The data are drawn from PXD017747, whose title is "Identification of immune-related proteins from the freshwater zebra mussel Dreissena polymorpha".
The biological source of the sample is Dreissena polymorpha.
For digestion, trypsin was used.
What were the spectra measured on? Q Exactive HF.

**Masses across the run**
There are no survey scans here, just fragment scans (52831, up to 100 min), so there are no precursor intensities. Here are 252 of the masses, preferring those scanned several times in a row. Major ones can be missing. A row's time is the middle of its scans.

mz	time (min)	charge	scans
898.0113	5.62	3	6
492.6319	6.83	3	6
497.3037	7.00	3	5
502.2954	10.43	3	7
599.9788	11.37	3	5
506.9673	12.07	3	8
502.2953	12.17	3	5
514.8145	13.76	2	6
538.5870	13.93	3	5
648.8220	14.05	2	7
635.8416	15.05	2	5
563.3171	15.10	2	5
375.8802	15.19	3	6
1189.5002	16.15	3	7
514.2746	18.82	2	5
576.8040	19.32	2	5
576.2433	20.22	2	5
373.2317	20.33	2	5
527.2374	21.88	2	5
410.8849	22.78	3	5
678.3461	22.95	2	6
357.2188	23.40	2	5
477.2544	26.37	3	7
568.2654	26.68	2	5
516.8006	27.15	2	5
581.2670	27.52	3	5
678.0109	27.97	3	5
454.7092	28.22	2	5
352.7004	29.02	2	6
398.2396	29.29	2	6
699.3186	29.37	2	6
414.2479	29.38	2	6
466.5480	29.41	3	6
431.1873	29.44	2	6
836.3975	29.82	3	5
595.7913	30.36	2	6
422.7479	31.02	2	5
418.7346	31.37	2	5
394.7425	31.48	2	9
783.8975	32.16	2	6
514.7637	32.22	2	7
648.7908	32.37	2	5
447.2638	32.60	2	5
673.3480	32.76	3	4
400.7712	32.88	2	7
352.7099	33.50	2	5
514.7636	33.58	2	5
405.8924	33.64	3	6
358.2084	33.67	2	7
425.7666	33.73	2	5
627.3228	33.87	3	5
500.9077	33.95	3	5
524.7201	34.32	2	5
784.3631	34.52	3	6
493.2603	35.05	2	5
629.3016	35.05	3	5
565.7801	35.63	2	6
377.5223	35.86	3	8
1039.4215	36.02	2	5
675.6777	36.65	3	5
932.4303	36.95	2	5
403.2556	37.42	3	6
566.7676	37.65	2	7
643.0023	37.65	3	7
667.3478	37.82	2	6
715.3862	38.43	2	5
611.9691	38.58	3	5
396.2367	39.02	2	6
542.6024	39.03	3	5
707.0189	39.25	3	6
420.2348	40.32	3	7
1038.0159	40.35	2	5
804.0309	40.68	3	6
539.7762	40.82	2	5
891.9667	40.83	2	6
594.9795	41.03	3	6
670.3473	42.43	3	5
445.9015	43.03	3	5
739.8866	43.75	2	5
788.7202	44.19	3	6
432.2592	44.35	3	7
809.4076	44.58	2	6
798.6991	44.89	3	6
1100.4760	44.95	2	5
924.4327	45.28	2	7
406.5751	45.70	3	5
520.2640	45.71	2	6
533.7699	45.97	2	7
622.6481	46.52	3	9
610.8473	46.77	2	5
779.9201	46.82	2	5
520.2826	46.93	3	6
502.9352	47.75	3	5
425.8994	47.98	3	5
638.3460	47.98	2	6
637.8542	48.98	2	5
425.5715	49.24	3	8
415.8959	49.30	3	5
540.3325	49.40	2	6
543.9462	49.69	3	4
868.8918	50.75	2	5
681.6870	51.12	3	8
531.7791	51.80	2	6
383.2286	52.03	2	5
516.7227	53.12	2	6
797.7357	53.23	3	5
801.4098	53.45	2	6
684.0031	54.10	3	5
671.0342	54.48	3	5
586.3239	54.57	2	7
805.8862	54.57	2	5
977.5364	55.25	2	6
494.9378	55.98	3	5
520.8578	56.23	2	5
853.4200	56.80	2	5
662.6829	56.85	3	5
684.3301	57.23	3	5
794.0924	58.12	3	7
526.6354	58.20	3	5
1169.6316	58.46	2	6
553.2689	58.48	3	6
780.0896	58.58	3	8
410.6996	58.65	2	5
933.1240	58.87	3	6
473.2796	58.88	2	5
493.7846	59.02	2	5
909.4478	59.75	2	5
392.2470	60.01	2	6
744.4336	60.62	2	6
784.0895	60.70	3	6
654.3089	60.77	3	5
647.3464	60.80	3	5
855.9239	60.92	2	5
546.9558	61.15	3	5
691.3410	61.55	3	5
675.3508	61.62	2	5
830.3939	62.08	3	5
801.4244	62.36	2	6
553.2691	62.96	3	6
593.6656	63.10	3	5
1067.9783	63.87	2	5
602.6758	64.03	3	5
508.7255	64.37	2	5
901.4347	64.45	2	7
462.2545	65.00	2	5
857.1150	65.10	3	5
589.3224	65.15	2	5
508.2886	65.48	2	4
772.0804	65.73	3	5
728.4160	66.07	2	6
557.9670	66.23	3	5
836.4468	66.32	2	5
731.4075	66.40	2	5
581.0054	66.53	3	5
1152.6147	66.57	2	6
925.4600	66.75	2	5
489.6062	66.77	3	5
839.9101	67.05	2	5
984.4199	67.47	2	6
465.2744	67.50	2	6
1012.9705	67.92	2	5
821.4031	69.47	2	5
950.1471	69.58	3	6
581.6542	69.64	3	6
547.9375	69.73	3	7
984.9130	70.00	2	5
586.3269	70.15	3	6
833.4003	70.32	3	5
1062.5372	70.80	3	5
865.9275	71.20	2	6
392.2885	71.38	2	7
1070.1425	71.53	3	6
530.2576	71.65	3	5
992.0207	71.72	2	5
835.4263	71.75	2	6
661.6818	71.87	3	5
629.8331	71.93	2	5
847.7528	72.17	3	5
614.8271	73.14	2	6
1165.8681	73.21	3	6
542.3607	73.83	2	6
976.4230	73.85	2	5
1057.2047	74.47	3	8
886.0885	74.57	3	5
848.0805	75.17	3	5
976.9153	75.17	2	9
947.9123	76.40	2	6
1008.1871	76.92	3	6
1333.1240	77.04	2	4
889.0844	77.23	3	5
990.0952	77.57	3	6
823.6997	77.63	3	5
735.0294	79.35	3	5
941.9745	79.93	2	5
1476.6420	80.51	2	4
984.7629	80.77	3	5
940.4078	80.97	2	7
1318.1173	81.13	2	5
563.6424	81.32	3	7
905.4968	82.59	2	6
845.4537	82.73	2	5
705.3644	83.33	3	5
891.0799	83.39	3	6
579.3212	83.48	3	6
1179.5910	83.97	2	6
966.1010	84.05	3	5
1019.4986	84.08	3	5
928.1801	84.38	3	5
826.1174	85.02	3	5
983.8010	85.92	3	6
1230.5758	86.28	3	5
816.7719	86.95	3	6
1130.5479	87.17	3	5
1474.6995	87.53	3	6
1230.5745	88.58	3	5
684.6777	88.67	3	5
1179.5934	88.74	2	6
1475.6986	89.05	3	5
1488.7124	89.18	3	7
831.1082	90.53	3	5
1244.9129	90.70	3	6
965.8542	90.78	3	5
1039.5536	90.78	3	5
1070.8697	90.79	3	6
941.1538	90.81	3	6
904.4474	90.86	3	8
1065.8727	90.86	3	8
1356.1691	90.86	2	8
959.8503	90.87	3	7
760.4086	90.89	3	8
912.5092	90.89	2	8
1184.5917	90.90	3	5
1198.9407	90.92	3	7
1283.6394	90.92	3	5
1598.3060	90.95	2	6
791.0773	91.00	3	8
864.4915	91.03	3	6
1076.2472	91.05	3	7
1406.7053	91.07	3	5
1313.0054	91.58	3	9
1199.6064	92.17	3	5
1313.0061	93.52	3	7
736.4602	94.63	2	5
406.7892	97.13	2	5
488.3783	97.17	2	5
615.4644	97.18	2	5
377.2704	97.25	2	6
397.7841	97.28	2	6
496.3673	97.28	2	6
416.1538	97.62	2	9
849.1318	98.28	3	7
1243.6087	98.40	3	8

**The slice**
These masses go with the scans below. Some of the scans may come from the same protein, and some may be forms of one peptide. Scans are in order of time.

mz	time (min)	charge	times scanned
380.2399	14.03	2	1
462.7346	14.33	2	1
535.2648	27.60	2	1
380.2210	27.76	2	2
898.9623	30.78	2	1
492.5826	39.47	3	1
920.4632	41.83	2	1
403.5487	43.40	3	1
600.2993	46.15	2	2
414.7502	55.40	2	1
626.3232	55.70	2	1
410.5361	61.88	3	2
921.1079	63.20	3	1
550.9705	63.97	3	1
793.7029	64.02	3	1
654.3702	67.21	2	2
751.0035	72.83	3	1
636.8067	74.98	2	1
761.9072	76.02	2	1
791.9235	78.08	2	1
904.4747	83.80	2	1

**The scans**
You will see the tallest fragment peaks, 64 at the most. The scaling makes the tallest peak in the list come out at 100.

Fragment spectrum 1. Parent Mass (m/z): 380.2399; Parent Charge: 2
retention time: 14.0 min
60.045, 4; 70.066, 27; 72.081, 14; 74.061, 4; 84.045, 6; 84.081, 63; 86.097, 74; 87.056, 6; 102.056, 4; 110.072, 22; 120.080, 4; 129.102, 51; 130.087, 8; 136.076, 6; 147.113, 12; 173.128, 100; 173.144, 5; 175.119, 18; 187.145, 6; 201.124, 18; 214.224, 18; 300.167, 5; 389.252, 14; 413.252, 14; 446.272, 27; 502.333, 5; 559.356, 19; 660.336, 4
Call: TVIKGNK
ID confidence: 0.55
Alternative assignments: SLIGAK[+43.0058]K - 0.05
More than one sequence is compatible with the scan.
Marked peaks (top candidate): 147.113: y1 +K, 446.272: y4 +KGN, 559.356: y5 +I, 201.124: b2 +TV, 129.102: y1-H2O, 130.087: y1-NH3, 300.167: y3-H2O, 74.061: a1, 173.128: a2, 413.252: IKGN internal, 72.081: immonium V, 84.081: immonium K-NH3, 86.097: immonium L/I, 87.056: immonium N

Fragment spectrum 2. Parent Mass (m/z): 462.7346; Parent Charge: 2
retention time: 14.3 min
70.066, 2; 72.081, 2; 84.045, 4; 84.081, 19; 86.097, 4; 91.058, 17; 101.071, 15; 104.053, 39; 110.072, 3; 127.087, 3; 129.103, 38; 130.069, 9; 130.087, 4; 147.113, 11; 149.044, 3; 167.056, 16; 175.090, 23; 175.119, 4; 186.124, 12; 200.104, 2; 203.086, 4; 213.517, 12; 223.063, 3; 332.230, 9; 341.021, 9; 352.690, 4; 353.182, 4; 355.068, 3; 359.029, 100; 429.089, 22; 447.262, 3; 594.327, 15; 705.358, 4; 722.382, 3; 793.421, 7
Call: MAQFDGKK
ID confidence: 0.99
Protein: Elongation factor-1 gamma (DPMN_094530, A0A9D4L4W7)
Marked peaks: 147.113: y1 +K, 332.230: y3 +GK, 447.262: y4 +D, 594.327: y5 +F, 722.382: y6 +Q, 793.421: y7 +A, 203.086: b2 +MA, 129.103: y1-H2O, 130.087: y1-NH3, 705.358: y6-NH3, 352.690: y6-H2O++, 353.182: y6-NH3++, 175.090: a2, 84.045: immonium Q-NH3, 84.081: immonium K-NH3, 101.071: immonium Q, 104.053: immonium M

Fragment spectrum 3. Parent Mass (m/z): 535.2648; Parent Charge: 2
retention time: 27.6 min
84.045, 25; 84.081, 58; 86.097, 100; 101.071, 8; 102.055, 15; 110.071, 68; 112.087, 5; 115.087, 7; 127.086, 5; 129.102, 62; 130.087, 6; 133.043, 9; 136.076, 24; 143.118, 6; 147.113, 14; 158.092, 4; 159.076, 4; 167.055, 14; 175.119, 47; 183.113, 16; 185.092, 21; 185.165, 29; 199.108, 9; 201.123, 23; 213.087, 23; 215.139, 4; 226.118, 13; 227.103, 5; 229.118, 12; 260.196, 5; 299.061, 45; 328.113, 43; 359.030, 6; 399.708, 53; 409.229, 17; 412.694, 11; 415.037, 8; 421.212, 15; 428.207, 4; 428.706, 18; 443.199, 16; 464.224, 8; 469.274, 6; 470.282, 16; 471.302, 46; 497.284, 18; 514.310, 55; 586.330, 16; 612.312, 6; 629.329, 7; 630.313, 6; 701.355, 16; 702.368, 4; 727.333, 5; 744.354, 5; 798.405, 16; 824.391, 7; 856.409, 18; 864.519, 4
Call: no reliable match

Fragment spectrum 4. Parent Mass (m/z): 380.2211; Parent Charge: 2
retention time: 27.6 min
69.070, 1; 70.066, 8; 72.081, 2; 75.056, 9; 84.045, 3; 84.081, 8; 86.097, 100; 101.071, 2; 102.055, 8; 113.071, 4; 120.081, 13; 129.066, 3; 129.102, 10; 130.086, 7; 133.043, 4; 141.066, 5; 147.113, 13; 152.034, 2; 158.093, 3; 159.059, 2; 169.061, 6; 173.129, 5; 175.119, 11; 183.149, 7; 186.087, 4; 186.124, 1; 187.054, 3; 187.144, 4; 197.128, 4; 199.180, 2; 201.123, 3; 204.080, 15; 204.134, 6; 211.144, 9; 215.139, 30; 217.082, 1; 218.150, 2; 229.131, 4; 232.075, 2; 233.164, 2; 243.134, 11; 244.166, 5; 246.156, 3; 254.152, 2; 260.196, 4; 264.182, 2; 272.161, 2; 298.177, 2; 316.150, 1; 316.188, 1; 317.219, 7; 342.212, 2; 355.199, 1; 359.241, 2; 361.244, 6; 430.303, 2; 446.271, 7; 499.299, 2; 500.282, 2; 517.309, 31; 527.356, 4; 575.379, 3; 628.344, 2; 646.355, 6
Call: LEASLAR
ID confidence: 0.95
Protein: Paramyosin (DPMN_112278, A0A9D4QQI0)
Marked peaks: 175.119: y1 +R, 246.156: y2 +A, 359.241: y3 +L, 446.271: y4 +S, 517.309: y5 +A, 646.355: y6 +E, 243.134: b2 +LE, 158.093: y1-NH3, 229.131: y2-NH3, 342.212: y3-NH3, 499.299: y5-H2O, 500.282: y5-NH3, 628.344: y6-H2O, 215.139: a2, 173.129: SL-CO internal, 201.123: SL internal, 254.152: ASL-H2O internal, 272.161: ASL internal, 84.045: immonium E-H2O, 86.097: immonium L/I, 102.055: immonium E

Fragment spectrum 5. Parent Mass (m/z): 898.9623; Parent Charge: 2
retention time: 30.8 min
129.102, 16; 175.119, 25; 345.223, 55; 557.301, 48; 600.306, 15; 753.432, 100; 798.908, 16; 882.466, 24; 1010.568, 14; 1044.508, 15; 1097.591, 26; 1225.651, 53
Call: LSGGEGAGASKEPVPDAVR
ID confidence: 0.99
Protein: Uncharacterized protein (DPMN_139757, A0A9D4G9K4)
Marked peaks: 175.119: y1 +R, 345.223: y3 +AV, 557.301: y5 +PD, 753.432: y7 +PV, 882.466: y8 +E, 1010.568: y9 +K, 1097.591: y10 +S, 1225.651: y12 +GA, 798.908: y17++, 1044.508: b12

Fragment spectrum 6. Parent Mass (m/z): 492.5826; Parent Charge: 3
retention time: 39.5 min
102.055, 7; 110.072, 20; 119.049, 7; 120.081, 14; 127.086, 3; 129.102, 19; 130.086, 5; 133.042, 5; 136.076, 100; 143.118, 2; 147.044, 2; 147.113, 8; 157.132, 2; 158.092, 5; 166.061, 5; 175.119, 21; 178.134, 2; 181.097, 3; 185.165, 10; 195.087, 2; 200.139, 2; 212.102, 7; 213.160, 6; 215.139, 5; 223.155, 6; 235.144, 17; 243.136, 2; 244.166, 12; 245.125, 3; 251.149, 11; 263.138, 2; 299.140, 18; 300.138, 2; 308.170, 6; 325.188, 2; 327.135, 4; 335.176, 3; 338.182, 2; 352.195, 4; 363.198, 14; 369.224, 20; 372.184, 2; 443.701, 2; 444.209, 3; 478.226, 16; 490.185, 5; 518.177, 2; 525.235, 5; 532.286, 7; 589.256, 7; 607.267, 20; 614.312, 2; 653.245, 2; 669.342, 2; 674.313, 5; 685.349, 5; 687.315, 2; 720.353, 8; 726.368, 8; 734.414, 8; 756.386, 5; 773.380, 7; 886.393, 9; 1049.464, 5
Call: NKELEAALEDTSR
ID confidence: 0.98
Protein: Paramyosin (DPMN_112278, A0A9D4QQI0)
Marked peaks: 175.119: y1 +R, 363.198: y3 +TS, 478.226: y4 +D, 607.267: y5 +E, 720.353: y6 +L, 372.184: b3 +NKE, 243.136: b4++ +L, 614.312: b5 +E, 685.349: b6 +A, 756.386: b7 +A, 158.092: y1-NH3, 245.125: y2-NH3, 589.256: y5-H2O, 773.380: y7-H2O, 102.055: immonium E

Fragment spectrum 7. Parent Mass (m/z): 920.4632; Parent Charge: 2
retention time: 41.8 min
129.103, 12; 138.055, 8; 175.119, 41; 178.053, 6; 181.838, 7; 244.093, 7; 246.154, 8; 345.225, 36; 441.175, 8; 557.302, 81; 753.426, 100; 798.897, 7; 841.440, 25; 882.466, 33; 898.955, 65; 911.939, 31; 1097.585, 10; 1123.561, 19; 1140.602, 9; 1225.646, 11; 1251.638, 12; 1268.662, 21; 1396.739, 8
Call: LSGGEGAGASK[+43.0058]EPVPDAVR
ID confidence: 0.35
Protein: Uncharacterized protein (DPMN_139757, A0A9D4G9K4), if the peptide is right
Marked peaks: 175.119: y1 +R, 345.225: y3 +AV, 557.302: y5 +PD, 753.426: y7 +PV, 882.466: y8 +E, 1140.602: y10 +SK[+43.0058], 1268.662: y12 +GA, 1251.638: y12-NH3, 244.093: GGE internal

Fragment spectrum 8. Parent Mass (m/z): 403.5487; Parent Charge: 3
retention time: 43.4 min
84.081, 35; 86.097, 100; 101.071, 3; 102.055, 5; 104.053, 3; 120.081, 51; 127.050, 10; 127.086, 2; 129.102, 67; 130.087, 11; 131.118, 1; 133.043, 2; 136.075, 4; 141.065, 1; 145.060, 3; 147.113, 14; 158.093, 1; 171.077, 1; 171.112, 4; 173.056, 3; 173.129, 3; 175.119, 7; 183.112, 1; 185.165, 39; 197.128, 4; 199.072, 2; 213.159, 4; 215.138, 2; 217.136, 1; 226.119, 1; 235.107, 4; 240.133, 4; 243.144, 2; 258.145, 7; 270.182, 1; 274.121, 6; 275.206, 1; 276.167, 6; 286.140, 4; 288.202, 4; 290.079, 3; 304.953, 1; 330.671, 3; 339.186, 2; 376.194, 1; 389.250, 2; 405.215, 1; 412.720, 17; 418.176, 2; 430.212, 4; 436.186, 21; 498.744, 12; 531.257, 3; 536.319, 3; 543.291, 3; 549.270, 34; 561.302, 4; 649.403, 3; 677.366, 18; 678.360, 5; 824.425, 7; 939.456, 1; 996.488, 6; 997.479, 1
Call: VIGDFKLC[+57.0215]EK
ID confidence: 0.99
Protein: Elongation factor-1 gamma (DPMN_094530, A0A9D4L4W7)
Marked peaks: 147.113: y1 +K, 436.186: y3 +C[+57.0215]E, 549.270: y4 +L, 677.366: y5 +K, 339.186: y5++, 824.425: y6 +F, 412.720: y6++, 939.456: y7 +D, 996.488: y8 +G, 498.744: y8++, 213.159: b2 +VI, 270.182: b3 +G, 129.102: y1-H2O, 130.087: y1-NH3, 258.145: y2-H2O, 418.176: y3-H2O, 531.257: y4-H2O, 330.671: y5-NH3++, 185.165: a2, 145.060: GD-CO internal, 171.112: IG internal, 173.056: GD internal, 274.121: LC[+57.0215] internal, 286.140: IGD internal, 290.079: C[+57.0215]E internal, 84.081: immonium K-NH3, 86.097: immonium L/I, 102.055: immonium E, 120.081: immonium F, 133.043: immonium C(cam)

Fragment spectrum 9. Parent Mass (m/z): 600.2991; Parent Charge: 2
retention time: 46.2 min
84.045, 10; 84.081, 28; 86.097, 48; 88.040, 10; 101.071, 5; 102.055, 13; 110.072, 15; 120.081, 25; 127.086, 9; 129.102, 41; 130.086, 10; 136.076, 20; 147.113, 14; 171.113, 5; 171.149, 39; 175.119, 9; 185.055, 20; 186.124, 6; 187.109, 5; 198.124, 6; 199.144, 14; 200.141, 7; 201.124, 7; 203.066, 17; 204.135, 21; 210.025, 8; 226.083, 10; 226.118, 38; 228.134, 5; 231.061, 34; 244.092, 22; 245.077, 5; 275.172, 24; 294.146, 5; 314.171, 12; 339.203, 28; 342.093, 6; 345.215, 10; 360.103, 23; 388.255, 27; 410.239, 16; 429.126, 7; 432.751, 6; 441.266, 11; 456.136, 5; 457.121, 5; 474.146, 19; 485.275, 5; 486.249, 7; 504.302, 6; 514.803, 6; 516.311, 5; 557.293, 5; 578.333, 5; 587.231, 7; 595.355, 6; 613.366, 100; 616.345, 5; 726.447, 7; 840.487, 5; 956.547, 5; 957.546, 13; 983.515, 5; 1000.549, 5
Call: none found

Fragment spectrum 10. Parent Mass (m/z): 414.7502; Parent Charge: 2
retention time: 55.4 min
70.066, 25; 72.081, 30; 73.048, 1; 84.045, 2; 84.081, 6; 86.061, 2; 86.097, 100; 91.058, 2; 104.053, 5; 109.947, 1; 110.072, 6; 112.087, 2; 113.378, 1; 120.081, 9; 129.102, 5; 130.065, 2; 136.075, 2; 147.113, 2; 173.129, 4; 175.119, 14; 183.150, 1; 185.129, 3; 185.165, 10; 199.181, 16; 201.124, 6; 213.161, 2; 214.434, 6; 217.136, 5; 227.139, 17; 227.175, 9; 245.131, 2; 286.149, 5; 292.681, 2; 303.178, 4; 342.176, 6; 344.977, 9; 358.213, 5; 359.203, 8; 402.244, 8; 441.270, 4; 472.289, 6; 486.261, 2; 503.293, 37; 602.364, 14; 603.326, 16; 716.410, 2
Call: [+42.0106]-ALVTVQR
ID confidence: 0.99
Protein: Uncharacterized protein (DPMN_001666, A0A9D4MIT6)
Marked peaks: 175.119: y1 +R, 303.178: y2 +Q, 402.244: y3 +V, 503.293: y4 +T, 602.364: y5 +V, 227.139: b2 +[+42.0106]-AL, 286.149: y2-NH3, 292.681: y5-H2O++, 86.061: a1, 173.129: VT-CO internal, 185.165: LV-CO internal, 201.124: VT internal, 213.161: LV internal, 72.081: immonium V, 84.045: immonium Q-NH3, 86.097: immonium L/I, 112.087: immonium R-NH3

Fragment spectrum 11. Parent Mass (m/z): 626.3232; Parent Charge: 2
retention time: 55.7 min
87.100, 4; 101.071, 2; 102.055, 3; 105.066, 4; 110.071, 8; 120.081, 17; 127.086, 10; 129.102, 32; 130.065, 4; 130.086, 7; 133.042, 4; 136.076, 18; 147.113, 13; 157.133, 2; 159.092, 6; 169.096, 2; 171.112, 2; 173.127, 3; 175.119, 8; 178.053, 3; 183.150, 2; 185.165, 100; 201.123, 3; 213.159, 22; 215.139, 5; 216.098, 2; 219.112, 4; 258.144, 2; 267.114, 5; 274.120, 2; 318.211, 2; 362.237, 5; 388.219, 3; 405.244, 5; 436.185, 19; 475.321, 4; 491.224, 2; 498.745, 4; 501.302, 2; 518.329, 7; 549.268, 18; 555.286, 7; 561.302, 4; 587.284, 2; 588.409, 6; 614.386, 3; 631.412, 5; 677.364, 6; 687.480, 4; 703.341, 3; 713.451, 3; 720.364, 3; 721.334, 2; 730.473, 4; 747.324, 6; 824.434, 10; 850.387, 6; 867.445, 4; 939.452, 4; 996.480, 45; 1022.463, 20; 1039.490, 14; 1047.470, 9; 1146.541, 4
Call: not identified

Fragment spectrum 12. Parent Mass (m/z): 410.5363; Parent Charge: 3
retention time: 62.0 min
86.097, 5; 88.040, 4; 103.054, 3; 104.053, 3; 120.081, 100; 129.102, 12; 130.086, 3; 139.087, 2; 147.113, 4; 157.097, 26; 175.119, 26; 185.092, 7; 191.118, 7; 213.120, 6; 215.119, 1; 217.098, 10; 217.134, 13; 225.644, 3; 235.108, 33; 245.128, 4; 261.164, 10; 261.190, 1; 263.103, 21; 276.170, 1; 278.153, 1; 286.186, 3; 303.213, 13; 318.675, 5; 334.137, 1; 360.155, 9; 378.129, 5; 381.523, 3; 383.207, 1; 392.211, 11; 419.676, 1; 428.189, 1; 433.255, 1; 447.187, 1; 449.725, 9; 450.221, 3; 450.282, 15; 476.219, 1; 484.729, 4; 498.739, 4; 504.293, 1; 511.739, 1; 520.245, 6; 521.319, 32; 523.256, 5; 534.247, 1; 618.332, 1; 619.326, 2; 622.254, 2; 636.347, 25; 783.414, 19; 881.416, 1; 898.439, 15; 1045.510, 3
Call: SPFDFDAFKR
ID confidence: 0.99
Protein: Elongation factor-1 gamma (DPMN_094530, A0A9D4L4W7)
Marked peaks: 175.119: y1 +R, 303.213: y2 +K, 450.282: y3 +F, 225.644: y3++, 521.319: y4 +A, 261.164: y4++, 636.347: y5 +D, 318.675: y5++, 783.414: y6 +F, 392.211: y6++, 898.439: y7 +D, 449.725: y7++, 1045.510: y8 +F, 523.256: y8++, 381.523: y9+++ +P, 185.092: b2 +SP, 447.187: b4 +FD, 286.186: y2-NH3, 433.255: y3-NH3, 217.134: y3-NH3++, 504.293: y4-NH3, 618.332: y5-H2O, 383.207: y6-H2O++, 881.416: y7-NH3, 157.097: a2, 235.108: FD-CO internal, 245.128: PF internal, 263.103: FD internal, 276.170: FK internal, 334.137: FDA internal, 360.155: PFD internal, 378.129: DFD internal, 622.254: PFDFD internal, 88.040: immonium D, 120.081: immonium F

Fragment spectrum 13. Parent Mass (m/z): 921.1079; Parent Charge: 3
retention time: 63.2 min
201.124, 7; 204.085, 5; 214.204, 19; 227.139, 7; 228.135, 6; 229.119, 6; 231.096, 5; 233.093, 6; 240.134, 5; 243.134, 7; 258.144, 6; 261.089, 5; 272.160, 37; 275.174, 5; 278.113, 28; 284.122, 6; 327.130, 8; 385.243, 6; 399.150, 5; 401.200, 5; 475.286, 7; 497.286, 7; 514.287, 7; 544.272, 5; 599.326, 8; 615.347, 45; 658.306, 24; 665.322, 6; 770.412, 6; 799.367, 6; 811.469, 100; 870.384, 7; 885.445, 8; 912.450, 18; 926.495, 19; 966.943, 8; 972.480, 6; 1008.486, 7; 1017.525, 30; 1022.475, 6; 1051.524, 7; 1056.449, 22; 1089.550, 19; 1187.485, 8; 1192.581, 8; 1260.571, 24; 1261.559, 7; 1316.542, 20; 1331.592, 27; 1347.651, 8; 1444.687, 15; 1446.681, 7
Call: TGLLEVSETEQELAC[+57.0215]QSDHSASLQK picked at isotope +1
ID confidence: 0.90
Protein: Vacuolar protein sorting-associated protein 45 (DPMN_114455, A0A9D4KJG1)
Marked peaks: 275.174: y2 +QK, 475.286: y4 +SL, 770.412: y7 +HSA, 885.445: y8 +D, 972.480: y9 +S, 1260.571: y11 +C[+57.0215]Q, 1331.592: y12 +A, 1444.687: y13 +L, 272.160: b3 +TGL, 385.243: b4 +L, 514.287: b5 +E, 258.144: y2-NH3, 615.347: y6-H2O, 912.450: b9-H2O

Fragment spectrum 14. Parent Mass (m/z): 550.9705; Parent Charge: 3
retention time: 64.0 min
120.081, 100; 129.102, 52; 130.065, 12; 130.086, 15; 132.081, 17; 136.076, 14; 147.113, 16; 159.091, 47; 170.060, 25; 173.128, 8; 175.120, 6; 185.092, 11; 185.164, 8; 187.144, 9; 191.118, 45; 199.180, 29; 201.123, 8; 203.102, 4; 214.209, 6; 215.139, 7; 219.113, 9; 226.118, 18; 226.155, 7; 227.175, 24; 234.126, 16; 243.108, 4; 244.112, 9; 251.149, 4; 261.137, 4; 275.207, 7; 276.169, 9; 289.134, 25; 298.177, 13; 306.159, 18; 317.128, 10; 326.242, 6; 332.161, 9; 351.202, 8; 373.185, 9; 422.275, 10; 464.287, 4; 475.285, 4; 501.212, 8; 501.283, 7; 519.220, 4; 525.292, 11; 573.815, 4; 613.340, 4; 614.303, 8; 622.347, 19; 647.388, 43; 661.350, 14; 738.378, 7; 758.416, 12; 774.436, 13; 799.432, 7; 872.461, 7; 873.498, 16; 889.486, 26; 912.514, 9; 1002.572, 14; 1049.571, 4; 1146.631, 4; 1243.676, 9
Call: WFTTLINQPQFKK
ID confidence: 0.99
Protein: Elongation factor-1 gamma (DPMN_094530, A0A9D4L4W7)
Marked peaks: 147.113: y1 +K, 275.207: y2 +K, 422.275: y3 +F, 647.388: y5 +PQ, 889.486: y7 +NQ, 1002.572: y8 +I, 129.102: y1-H2O, 130.086: y1-NH3, 758.416: y6-NH3, 872.461: y7-NH3, 306.159: a2, 373.185: PQF internal, 501.283: PQFK internal, 120.081: immonium F, 159.091: immonium W

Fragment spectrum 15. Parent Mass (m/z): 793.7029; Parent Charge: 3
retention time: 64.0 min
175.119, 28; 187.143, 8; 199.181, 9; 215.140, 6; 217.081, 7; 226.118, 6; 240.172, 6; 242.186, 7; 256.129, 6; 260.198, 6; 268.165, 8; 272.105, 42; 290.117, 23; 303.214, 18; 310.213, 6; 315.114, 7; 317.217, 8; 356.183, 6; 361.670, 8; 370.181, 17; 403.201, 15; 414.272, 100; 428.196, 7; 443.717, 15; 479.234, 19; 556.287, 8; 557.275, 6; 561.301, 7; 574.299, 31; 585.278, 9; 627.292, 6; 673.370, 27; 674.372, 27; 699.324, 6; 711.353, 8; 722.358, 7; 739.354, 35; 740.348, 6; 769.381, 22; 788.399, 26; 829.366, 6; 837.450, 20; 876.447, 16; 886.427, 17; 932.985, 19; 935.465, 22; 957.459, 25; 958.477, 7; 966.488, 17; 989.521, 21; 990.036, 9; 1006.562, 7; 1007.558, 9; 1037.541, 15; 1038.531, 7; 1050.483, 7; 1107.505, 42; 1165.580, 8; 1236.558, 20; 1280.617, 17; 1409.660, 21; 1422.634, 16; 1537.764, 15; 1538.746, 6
Call: KMVNEHFAWEGDFDVC[+57.0215]PGLK
ID confidence: 0.99
Protein: Elongation factor-1 gamma (DPMN_094530, A0A9D4L4W7)
Marked peaks: 260.198: y2 +LK, 317.217: y3 +G, 414.272: y4 +P, 574.299: y5 +C[+57.0215], 673.370: y6 +V, 788.399: y7 +D, 935.465: y8 +F, 1050.483: y9 +D, 1107.505: y10 +G, 1236.558: y11 +E, 1422.634: y12 +W, 739.354: b6, 370.181: b6++, 886.427: b7 +F, 443.717: b7++, 957.459: b8 +A, 479.234: b8++, 242.186: y2-H2O, 557.275: y5-NH3, 585.278: b5-NH3, 361.670: b6-NH3++, 268.165: PGL internal, 315.114: C[+57.0215]PG internal, 428.196: C[+57.0215]PGL internal
Likely also present: GTMIILTIKEDQAEYLEEKR (3+), giving 175.119: y1, 290.117: b3, 303.214: y2, 403.201: b4, 561.301: y4, 837.450: y6, 966.488: y7, 1165.580: y9, 1280.617: y10, 1409.660: y11

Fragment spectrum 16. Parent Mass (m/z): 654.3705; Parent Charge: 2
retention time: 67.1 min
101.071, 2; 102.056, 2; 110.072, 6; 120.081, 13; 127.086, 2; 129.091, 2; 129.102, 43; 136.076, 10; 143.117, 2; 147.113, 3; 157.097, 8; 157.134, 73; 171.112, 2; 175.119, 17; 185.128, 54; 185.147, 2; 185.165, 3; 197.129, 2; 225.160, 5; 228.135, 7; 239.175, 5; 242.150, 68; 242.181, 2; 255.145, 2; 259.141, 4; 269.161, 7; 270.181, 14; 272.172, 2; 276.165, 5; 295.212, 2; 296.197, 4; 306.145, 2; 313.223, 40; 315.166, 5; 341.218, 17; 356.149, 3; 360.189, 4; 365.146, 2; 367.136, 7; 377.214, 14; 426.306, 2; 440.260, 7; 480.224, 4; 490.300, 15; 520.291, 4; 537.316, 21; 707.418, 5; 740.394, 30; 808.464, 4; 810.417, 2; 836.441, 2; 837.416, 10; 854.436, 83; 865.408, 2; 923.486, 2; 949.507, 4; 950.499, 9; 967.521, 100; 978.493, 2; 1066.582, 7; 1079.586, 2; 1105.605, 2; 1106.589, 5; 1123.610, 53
Call: ALGVLNSYLTTR
ID confidence: 0.99
Protein: Elongation factor-1 gamma (DPMN_094530, A0A9D4L4W7)
Marked peaks: 175.119: y1 +R, 276.165: y2 +T, 377.214: y3 +T, 490.300: y4 +L, 740.394: y6 +SY, 854.436: y7 +N, 967.521: y8 +L, 1066.582: y9 +V, 1123.610: y10 +G, 185.128: b2 +AL, 242.150: b3 +G, 341.218: b4 +V, 259.141: y2-NH3, 360.189: y3-NH3, 837.416: y7-NH3, 949.507: y8-H2O, 950.499: y8-NH3, 1105.605: y10-H2O, 1106.589: y10-NH3, 157.134: a2, 313.223: a4, 129.102: GV-CO internal, 143.117: LG-CO internal, 157.097: GV internal, 171.112: LG internal, 228.135: LN internal, 270.181: LGV internal, 315.166: LNS internal, 365.146: NSY internal, 136.076: immonium Y
Likely also present: DNHLLGKFDLTGIPPAPR (3+), giving 272.172: y2, 367.136: b3, 440.260: y4, 480.224: b4, 537.316: y5, 707.418: y7, 808.464: y8

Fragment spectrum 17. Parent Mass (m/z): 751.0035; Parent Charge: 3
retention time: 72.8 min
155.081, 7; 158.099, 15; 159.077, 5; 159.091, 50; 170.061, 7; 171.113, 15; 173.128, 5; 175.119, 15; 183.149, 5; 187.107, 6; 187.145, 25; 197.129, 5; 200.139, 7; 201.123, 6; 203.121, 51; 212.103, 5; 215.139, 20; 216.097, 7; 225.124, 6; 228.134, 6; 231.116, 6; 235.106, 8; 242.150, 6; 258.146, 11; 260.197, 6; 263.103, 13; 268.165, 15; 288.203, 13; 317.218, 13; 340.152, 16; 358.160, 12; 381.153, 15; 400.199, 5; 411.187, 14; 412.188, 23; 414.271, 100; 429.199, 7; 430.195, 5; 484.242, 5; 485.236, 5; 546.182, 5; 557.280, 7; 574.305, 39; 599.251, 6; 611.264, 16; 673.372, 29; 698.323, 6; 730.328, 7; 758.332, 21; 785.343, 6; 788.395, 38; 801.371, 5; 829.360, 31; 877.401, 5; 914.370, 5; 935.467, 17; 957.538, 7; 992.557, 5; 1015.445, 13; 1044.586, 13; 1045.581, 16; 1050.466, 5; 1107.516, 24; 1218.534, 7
Compared with scan 15, the neutral mass is about 128.10 Da lighter. Shared peaks include scan 15's y2, y3, y4, y5, y6, y7, y8 and y10. Moved by the same mass: that scan's b6 to 611.264 (b5 here), b7 to 758.332 (b6 here), b8 to 829.360 (b7 here).
Call: MVNEHFAWEGDFDVC[+57.0215]PGLK
ID confidence: 0.99
Protein: Elongation factor-1 gamma (DPMN_094530, A0A9D4L4W7)
Marked peaks: 260.197: y2 +LK, 317.218: y3 +G, 414.271: y4 +P, 574.305: y5 +C[+57.0215], 673.372: y6 +V, 788.395: y7 +D, 935.467: y8 +F, 1107.516: y10 +GD, 231.116: b2 +MV, 611.264: b5 +NEH, 758.332: b6 +F, 829.360: b7 +A, 1015.445: b8 +W, 557.280: y5-NH3, 1218.534: y11-H2O, 203.121: a2, 801.371: a7, 155.081: PG internal, 171.113: GL internal, 235.106: DF-CO internal, 263.103: DF internal, 268.165: PGL internal, 381.153: NEH internal, 159.091: immonium W

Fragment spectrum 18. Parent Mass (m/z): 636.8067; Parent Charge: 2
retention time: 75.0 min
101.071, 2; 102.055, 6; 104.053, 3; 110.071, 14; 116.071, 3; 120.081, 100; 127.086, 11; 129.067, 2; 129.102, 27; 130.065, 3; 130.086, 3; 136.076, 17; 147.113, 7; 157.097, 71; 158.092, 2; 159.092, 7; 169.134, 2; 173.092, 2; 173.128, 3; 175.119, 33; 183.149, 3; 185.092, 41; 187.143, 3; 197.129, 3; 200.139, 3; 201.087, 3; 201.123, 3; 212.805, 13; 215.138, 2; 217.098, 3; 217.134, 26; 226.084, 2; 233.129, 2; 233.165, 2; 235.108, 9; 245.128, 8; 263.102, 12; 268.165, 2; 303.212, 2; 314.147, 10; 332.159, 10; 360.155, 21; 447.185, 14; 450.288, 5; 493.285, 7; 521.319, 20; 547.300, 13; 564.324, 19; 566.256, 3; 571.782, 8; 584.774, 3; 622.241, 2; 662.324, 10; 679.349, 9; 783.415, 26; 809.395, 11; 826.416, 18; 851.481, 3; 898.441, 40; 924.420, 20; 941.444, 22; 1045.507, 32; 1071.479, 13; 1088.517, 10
Against scan 12, this peptide measures about 43.01 Da heavier. Recurring here: that scan's b2, b4 and y1. Shifted by that mass: scan 12's y3 to 493.285, y4 to 564.324, y5 to 679.349, y6 to 826.416, y7 to 941.444.
Call: SPFDFDAFK[+43.0058]R
ID confidence: 0.80
Protein: Elongation factor-1 gamma (DPMN_094530, A0A9D4L4W7), if the peptide is right
Marked peaks: 175.119: y1 +R, 493.285: y3 +FK[+43.0058], 564.324: y4 +A, 679.349: y5 +D, 826.416: y6 +F, 941.444: y7 +D, 1088.517: y8 +F, 185.092: b2 +SP, 332.159: b3 +F, 447.185: b4 +D, 158.092: y1-NH3, 547.300: y4-NH3, 662.324: y5-NH3, 809.395: y6-NH3, 924.420: y7-NH3, 1071.479: y8-NH3, 584.774: y9-NH3++, 314.147: b3-H2O, 157.097: a2, 217.134: PF-CO internal, 235.108: FD-CO internal, 245.128: PF internal, 263.102: FD internal, 360.155: PFD internal, 120.081: immonium F

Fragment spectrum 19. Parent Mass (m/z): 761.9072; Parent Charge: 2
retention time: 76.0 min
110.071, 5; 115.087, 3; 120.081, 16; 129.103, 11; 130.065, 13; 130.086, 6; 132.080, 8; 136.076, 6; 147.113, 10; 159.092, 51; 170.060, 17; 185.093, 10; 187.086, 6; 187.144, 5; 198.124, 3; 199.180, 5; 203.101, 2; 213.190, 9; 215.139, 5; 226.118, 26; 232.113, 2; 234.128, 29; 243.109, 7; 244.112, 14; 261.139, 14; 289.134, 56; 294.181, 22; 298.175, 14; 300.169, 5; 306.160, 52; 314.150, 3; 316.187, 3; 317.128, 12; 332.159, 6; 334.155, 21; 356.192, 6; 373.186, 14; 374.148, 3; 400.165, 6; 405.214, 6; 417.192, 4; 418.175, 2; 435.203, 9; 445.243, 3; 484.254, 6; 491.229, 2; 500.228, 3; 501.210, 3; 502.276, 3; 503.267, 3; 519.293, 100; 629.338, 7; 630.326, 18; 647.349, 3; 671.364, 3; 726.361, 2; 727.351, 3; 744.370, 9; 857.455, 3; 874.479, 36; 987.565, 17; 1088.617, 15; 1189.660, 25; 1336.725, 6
Relative to scan 14, this peptide measures about 128.09 Da lighter. Shared peaks include scan 14's y1. Shifted by that mass: scan 14's y3 to 294.181 (y2 here), y5 to 519.293 (y4 here), y8 to 874.479 (y7 here).
Call: WFTTLINQPQFK
ID confidence: 0.99
Protein: Elongation factor-1 gamma (DPMN_094530, A0A9D4L4W7)
Marked peaks: 147.113: y1 +K, 294.181: y2 +F, 519.293: y4 +PQ, 647.349: y5 +Q, 874.479: y7 +IN, 987.565: y8 +L, 1088.617: y9 +T, 1189.660: y10 +T, 1336.725: y11 +F, 334.155: b2 +WF, 435.203: b3 +T, 129.103: y1-H2O, 130.086: y1-NH3, 405.214: y3-NH3, 630.326: y5-NH3, 744.370: y6-NH3, 857.455: y7-NH3, 417.192: b3-H2O, 306.160: a2, 185.093: TT-H2O internal, 187.144: TL-CO internal, 198.124: QP-CO internal, 203.101: TT internal, 215.139: TL internal, 226.118: QP internal, 243.109: NQ internal, 298.175: TTL-H2O internal, 316.187: TTL internal, 356.192: INQ internal, 373.186: PQF internal, 120.081: immonium F, 159.092: immonium W

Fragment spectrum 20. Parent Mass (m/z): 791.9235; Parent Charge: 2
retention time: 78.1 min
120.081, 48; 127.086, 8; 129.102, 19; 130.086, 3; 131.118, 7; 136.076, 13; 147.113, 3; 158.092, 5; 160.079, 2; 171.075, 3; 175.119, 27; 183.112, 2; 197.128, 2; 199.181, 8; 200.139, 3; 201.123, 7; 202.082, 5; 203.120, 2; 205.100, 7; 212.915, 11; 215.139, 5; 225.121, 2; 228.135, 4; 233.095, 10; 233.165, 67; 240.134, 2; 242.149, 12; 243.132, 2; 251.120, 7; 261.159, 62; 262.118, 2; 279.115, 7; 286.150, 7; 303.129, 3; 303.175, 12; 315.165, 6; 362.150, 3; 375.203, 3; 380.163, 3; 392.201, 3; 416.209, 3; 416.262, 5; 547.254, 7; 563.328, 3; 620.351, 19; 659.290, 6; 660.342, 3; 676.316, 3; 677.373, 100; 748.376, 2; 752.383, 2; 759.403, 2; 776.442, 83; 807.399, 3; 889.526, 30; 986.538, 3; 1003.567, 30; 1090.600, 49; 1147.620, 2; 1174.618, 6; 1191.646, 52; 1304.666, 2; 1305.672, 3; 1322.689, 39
Call: IFMTSNLVGGFIQR
ID confidence: 0.99
Protein: Elongation factor-1 gamma (DPMN_094530, A0A9D4L4W7)
Marked peaks: 175.119: y1 +R, 303.175: y2 +Q, 416.262: y3 +I, 563.328: y4 +F, 620.351: y5 +G, 677.373: y6 +G, 776.442: y7 +V, 889.526: y8 +L, 1003.567: y9 +N, 1090.600: y10 +S, 1191.646: y11 +T, 1322.689: y12 +M, 261.159: b2 +IF, 392.201: b3 +M, 807.399: b7, 158.092: y1-NH3, 286.150: y2-NH3, 660.342: y6-NH3, 986.538: y9-NH3, 1174.618: y11-NH3, 1304.666: y12-H2O, 1305.672: y12-NH3, 676.316: b6-H2O, 233.165: a2, 200.139: NL-CO internal, 202.082: SN internal, 205.100: MT-CO internal, 228.135: NL internal, 233.095: MT internal, 242.149: IQ internal, 251.120: FM-CO internal, 262.118: GGF internal, 279.115: FM internal, 303.129: TSN internal, 315.165: SNL internal, 362.150: FMT-H2O internal, 375.203: GGFI internal, 380.163: FMT internal, 120.081: immonium F

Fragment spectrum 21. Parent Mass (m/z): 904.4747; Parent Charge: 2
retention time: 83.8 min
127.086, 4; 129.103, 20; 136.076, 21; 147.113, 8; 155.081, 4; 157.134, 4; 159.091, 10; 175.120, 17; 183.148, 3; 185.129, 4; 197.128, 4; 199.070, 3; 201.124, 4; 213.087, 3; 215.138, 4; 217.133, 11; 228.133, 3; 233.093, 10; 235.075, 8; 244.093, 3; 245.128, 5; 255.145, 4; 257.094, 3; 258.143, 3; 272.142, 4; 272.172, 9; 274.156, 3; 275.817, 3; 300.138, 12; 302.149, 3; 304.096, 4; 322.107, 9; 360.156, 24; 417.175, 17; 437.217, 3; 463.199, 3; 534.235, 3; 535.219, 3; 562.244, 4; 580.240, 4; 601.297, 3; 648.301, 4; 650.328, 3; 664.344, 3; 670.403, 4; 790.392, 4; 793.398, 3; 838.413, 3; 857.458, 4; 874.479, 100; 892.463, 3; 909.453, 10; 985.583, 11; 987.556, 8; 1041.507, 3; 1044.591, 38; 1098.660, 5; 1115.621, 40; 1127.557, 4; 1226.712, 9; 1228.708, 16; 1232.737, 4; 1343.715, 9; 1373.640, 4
Call: YGPFDLAGIPIGAYTPR
ID confidence: 0.99
Protein: Metallo-beta-lactamase domain-containing protein (DPMN_092300, A0A9D4L3P1)
Marked peaks: 175.120: y1 +R, 272.172: y2 +P, 664.344: y6, 874.479: y8 +PI, 987.556: y9 +I, 1044.591: y10 +G, 1115.621: y11 +A, 1228.708: y12 +L, 1343.715: y13 +D, 580.240: b5, 255.145: y2-NH3, 857.458: y8-NH3, 300.138: b3-H2O, 127.086: GP-CO internal, 155.081: GP internal, 157.134: LA-CO internal, 185.129: LA internal, 217.133: PF-CO internal, 245.128: PF internal, 302.149: GPF internal, 360.156: PFD internal, 417.175: GPFD internal, 601.297: PFDLAG internal, 136.076: immonium Y

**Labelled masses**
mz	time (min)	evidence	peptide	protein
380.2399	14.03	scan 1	TVIKGNK (uncertain)	-
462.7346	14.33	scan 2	MAQFDGKK	Elongation factor-1 gamma (A0A9D4L4W7)
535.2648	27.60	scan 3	not assigned	-
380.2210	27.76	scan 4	LEASLAR	Paramyosin (A0A9D4QQI0)
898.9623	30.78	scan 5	LSGGEGAGASKEPVPDAVR	Uncharacterized protein (A0A9D4G9K4)
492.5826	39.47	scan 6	NKELEAALEDTSR	Paramyosin (A0A9D4QQI0)
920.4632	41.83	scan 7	LSGGEGAGASK[+43.0058]EPVPDAVR (only a guess)	Uncharacterized protein (A0A9D4G9K4), if the peptide is right
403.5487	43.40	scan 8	VIGDFKLC[+57.0215]EK	Elongation factor-1 gamma (A0A9D4L4W7)
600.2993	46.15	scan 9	not assigned	-
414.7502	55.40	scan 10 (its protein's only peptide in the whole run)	[+42.0106]-ALVTVQR	Uncharacterized protein (A0A9D4MIT6) (rests on one peptide)
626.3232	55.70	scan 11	not assigned	-
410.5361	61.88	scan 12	SPFDFDAFKR	Elongation factor-1 gamma (A0A9D4L4W7)
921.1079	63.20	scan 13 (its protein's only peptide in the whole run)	TGLLEVSETEQELAC[+57.0215]QSDHSASLQK picked at isotope +1	Vacuolar protein sorting-associated protein 45 (A0A9D4KJG1) (rests on one peptide)
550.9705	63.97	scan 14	WFTTLINQPQFKK	Elongation factor-1 gamma (A0A9D4L4W7)
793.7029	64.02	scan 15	KMVNEHFAWEGDFDVC[+57.0215]PGLK	Elongation factor-1 gamma (A0A9D4L4W7)
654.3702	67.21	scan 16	ALGVLNSYLTTR	Elongation factor-1 gamma (A0A9D4L4W7)
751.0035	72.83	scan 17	MVNEHFAWEGDFDVC[+57.0215]PGLK	Elongation factor-1 gamma (A0A9D4L4W7)
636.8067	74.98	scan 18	SPFDFDAFK[+43.0058]R (uncertain)	Elongation factor-1 gamma (A0A9D4L4W7), if the peptide is right
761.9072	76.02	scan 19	WFTTLINQPQFK	Elongation factor-1 gamma (A0A9D4L4W7)
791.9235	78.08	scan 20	IFMTSNLVGGFIQR	Elongation factor-1 gamma (A0A9D4L4W7)
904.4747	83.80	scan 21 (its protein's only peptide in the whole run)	YGPFDLAGIPIGAYTPR	Metallo-beta-lactamase domain-containing protein (A0A9D4L3P1) (rests on one peptide)

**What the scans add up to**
- Scans 2, 8, 12, 14, 15, 16, 17, 19 and 20: 9 peptides of Elongation factor-1 gamma (DPMN_094530, A0A9D4L4W7). These scans cover residues 59-70, 111-141, 210-219, 259-272 and 335-354 of its 362 residues. Scan 18 may belong here too.
- Scans 4 and 6: 2 peptides of Paramyosin (DPMN_112278, A0A9D4QQI0). These scans cover residues 174-180 and 573-585 of its 868 residues.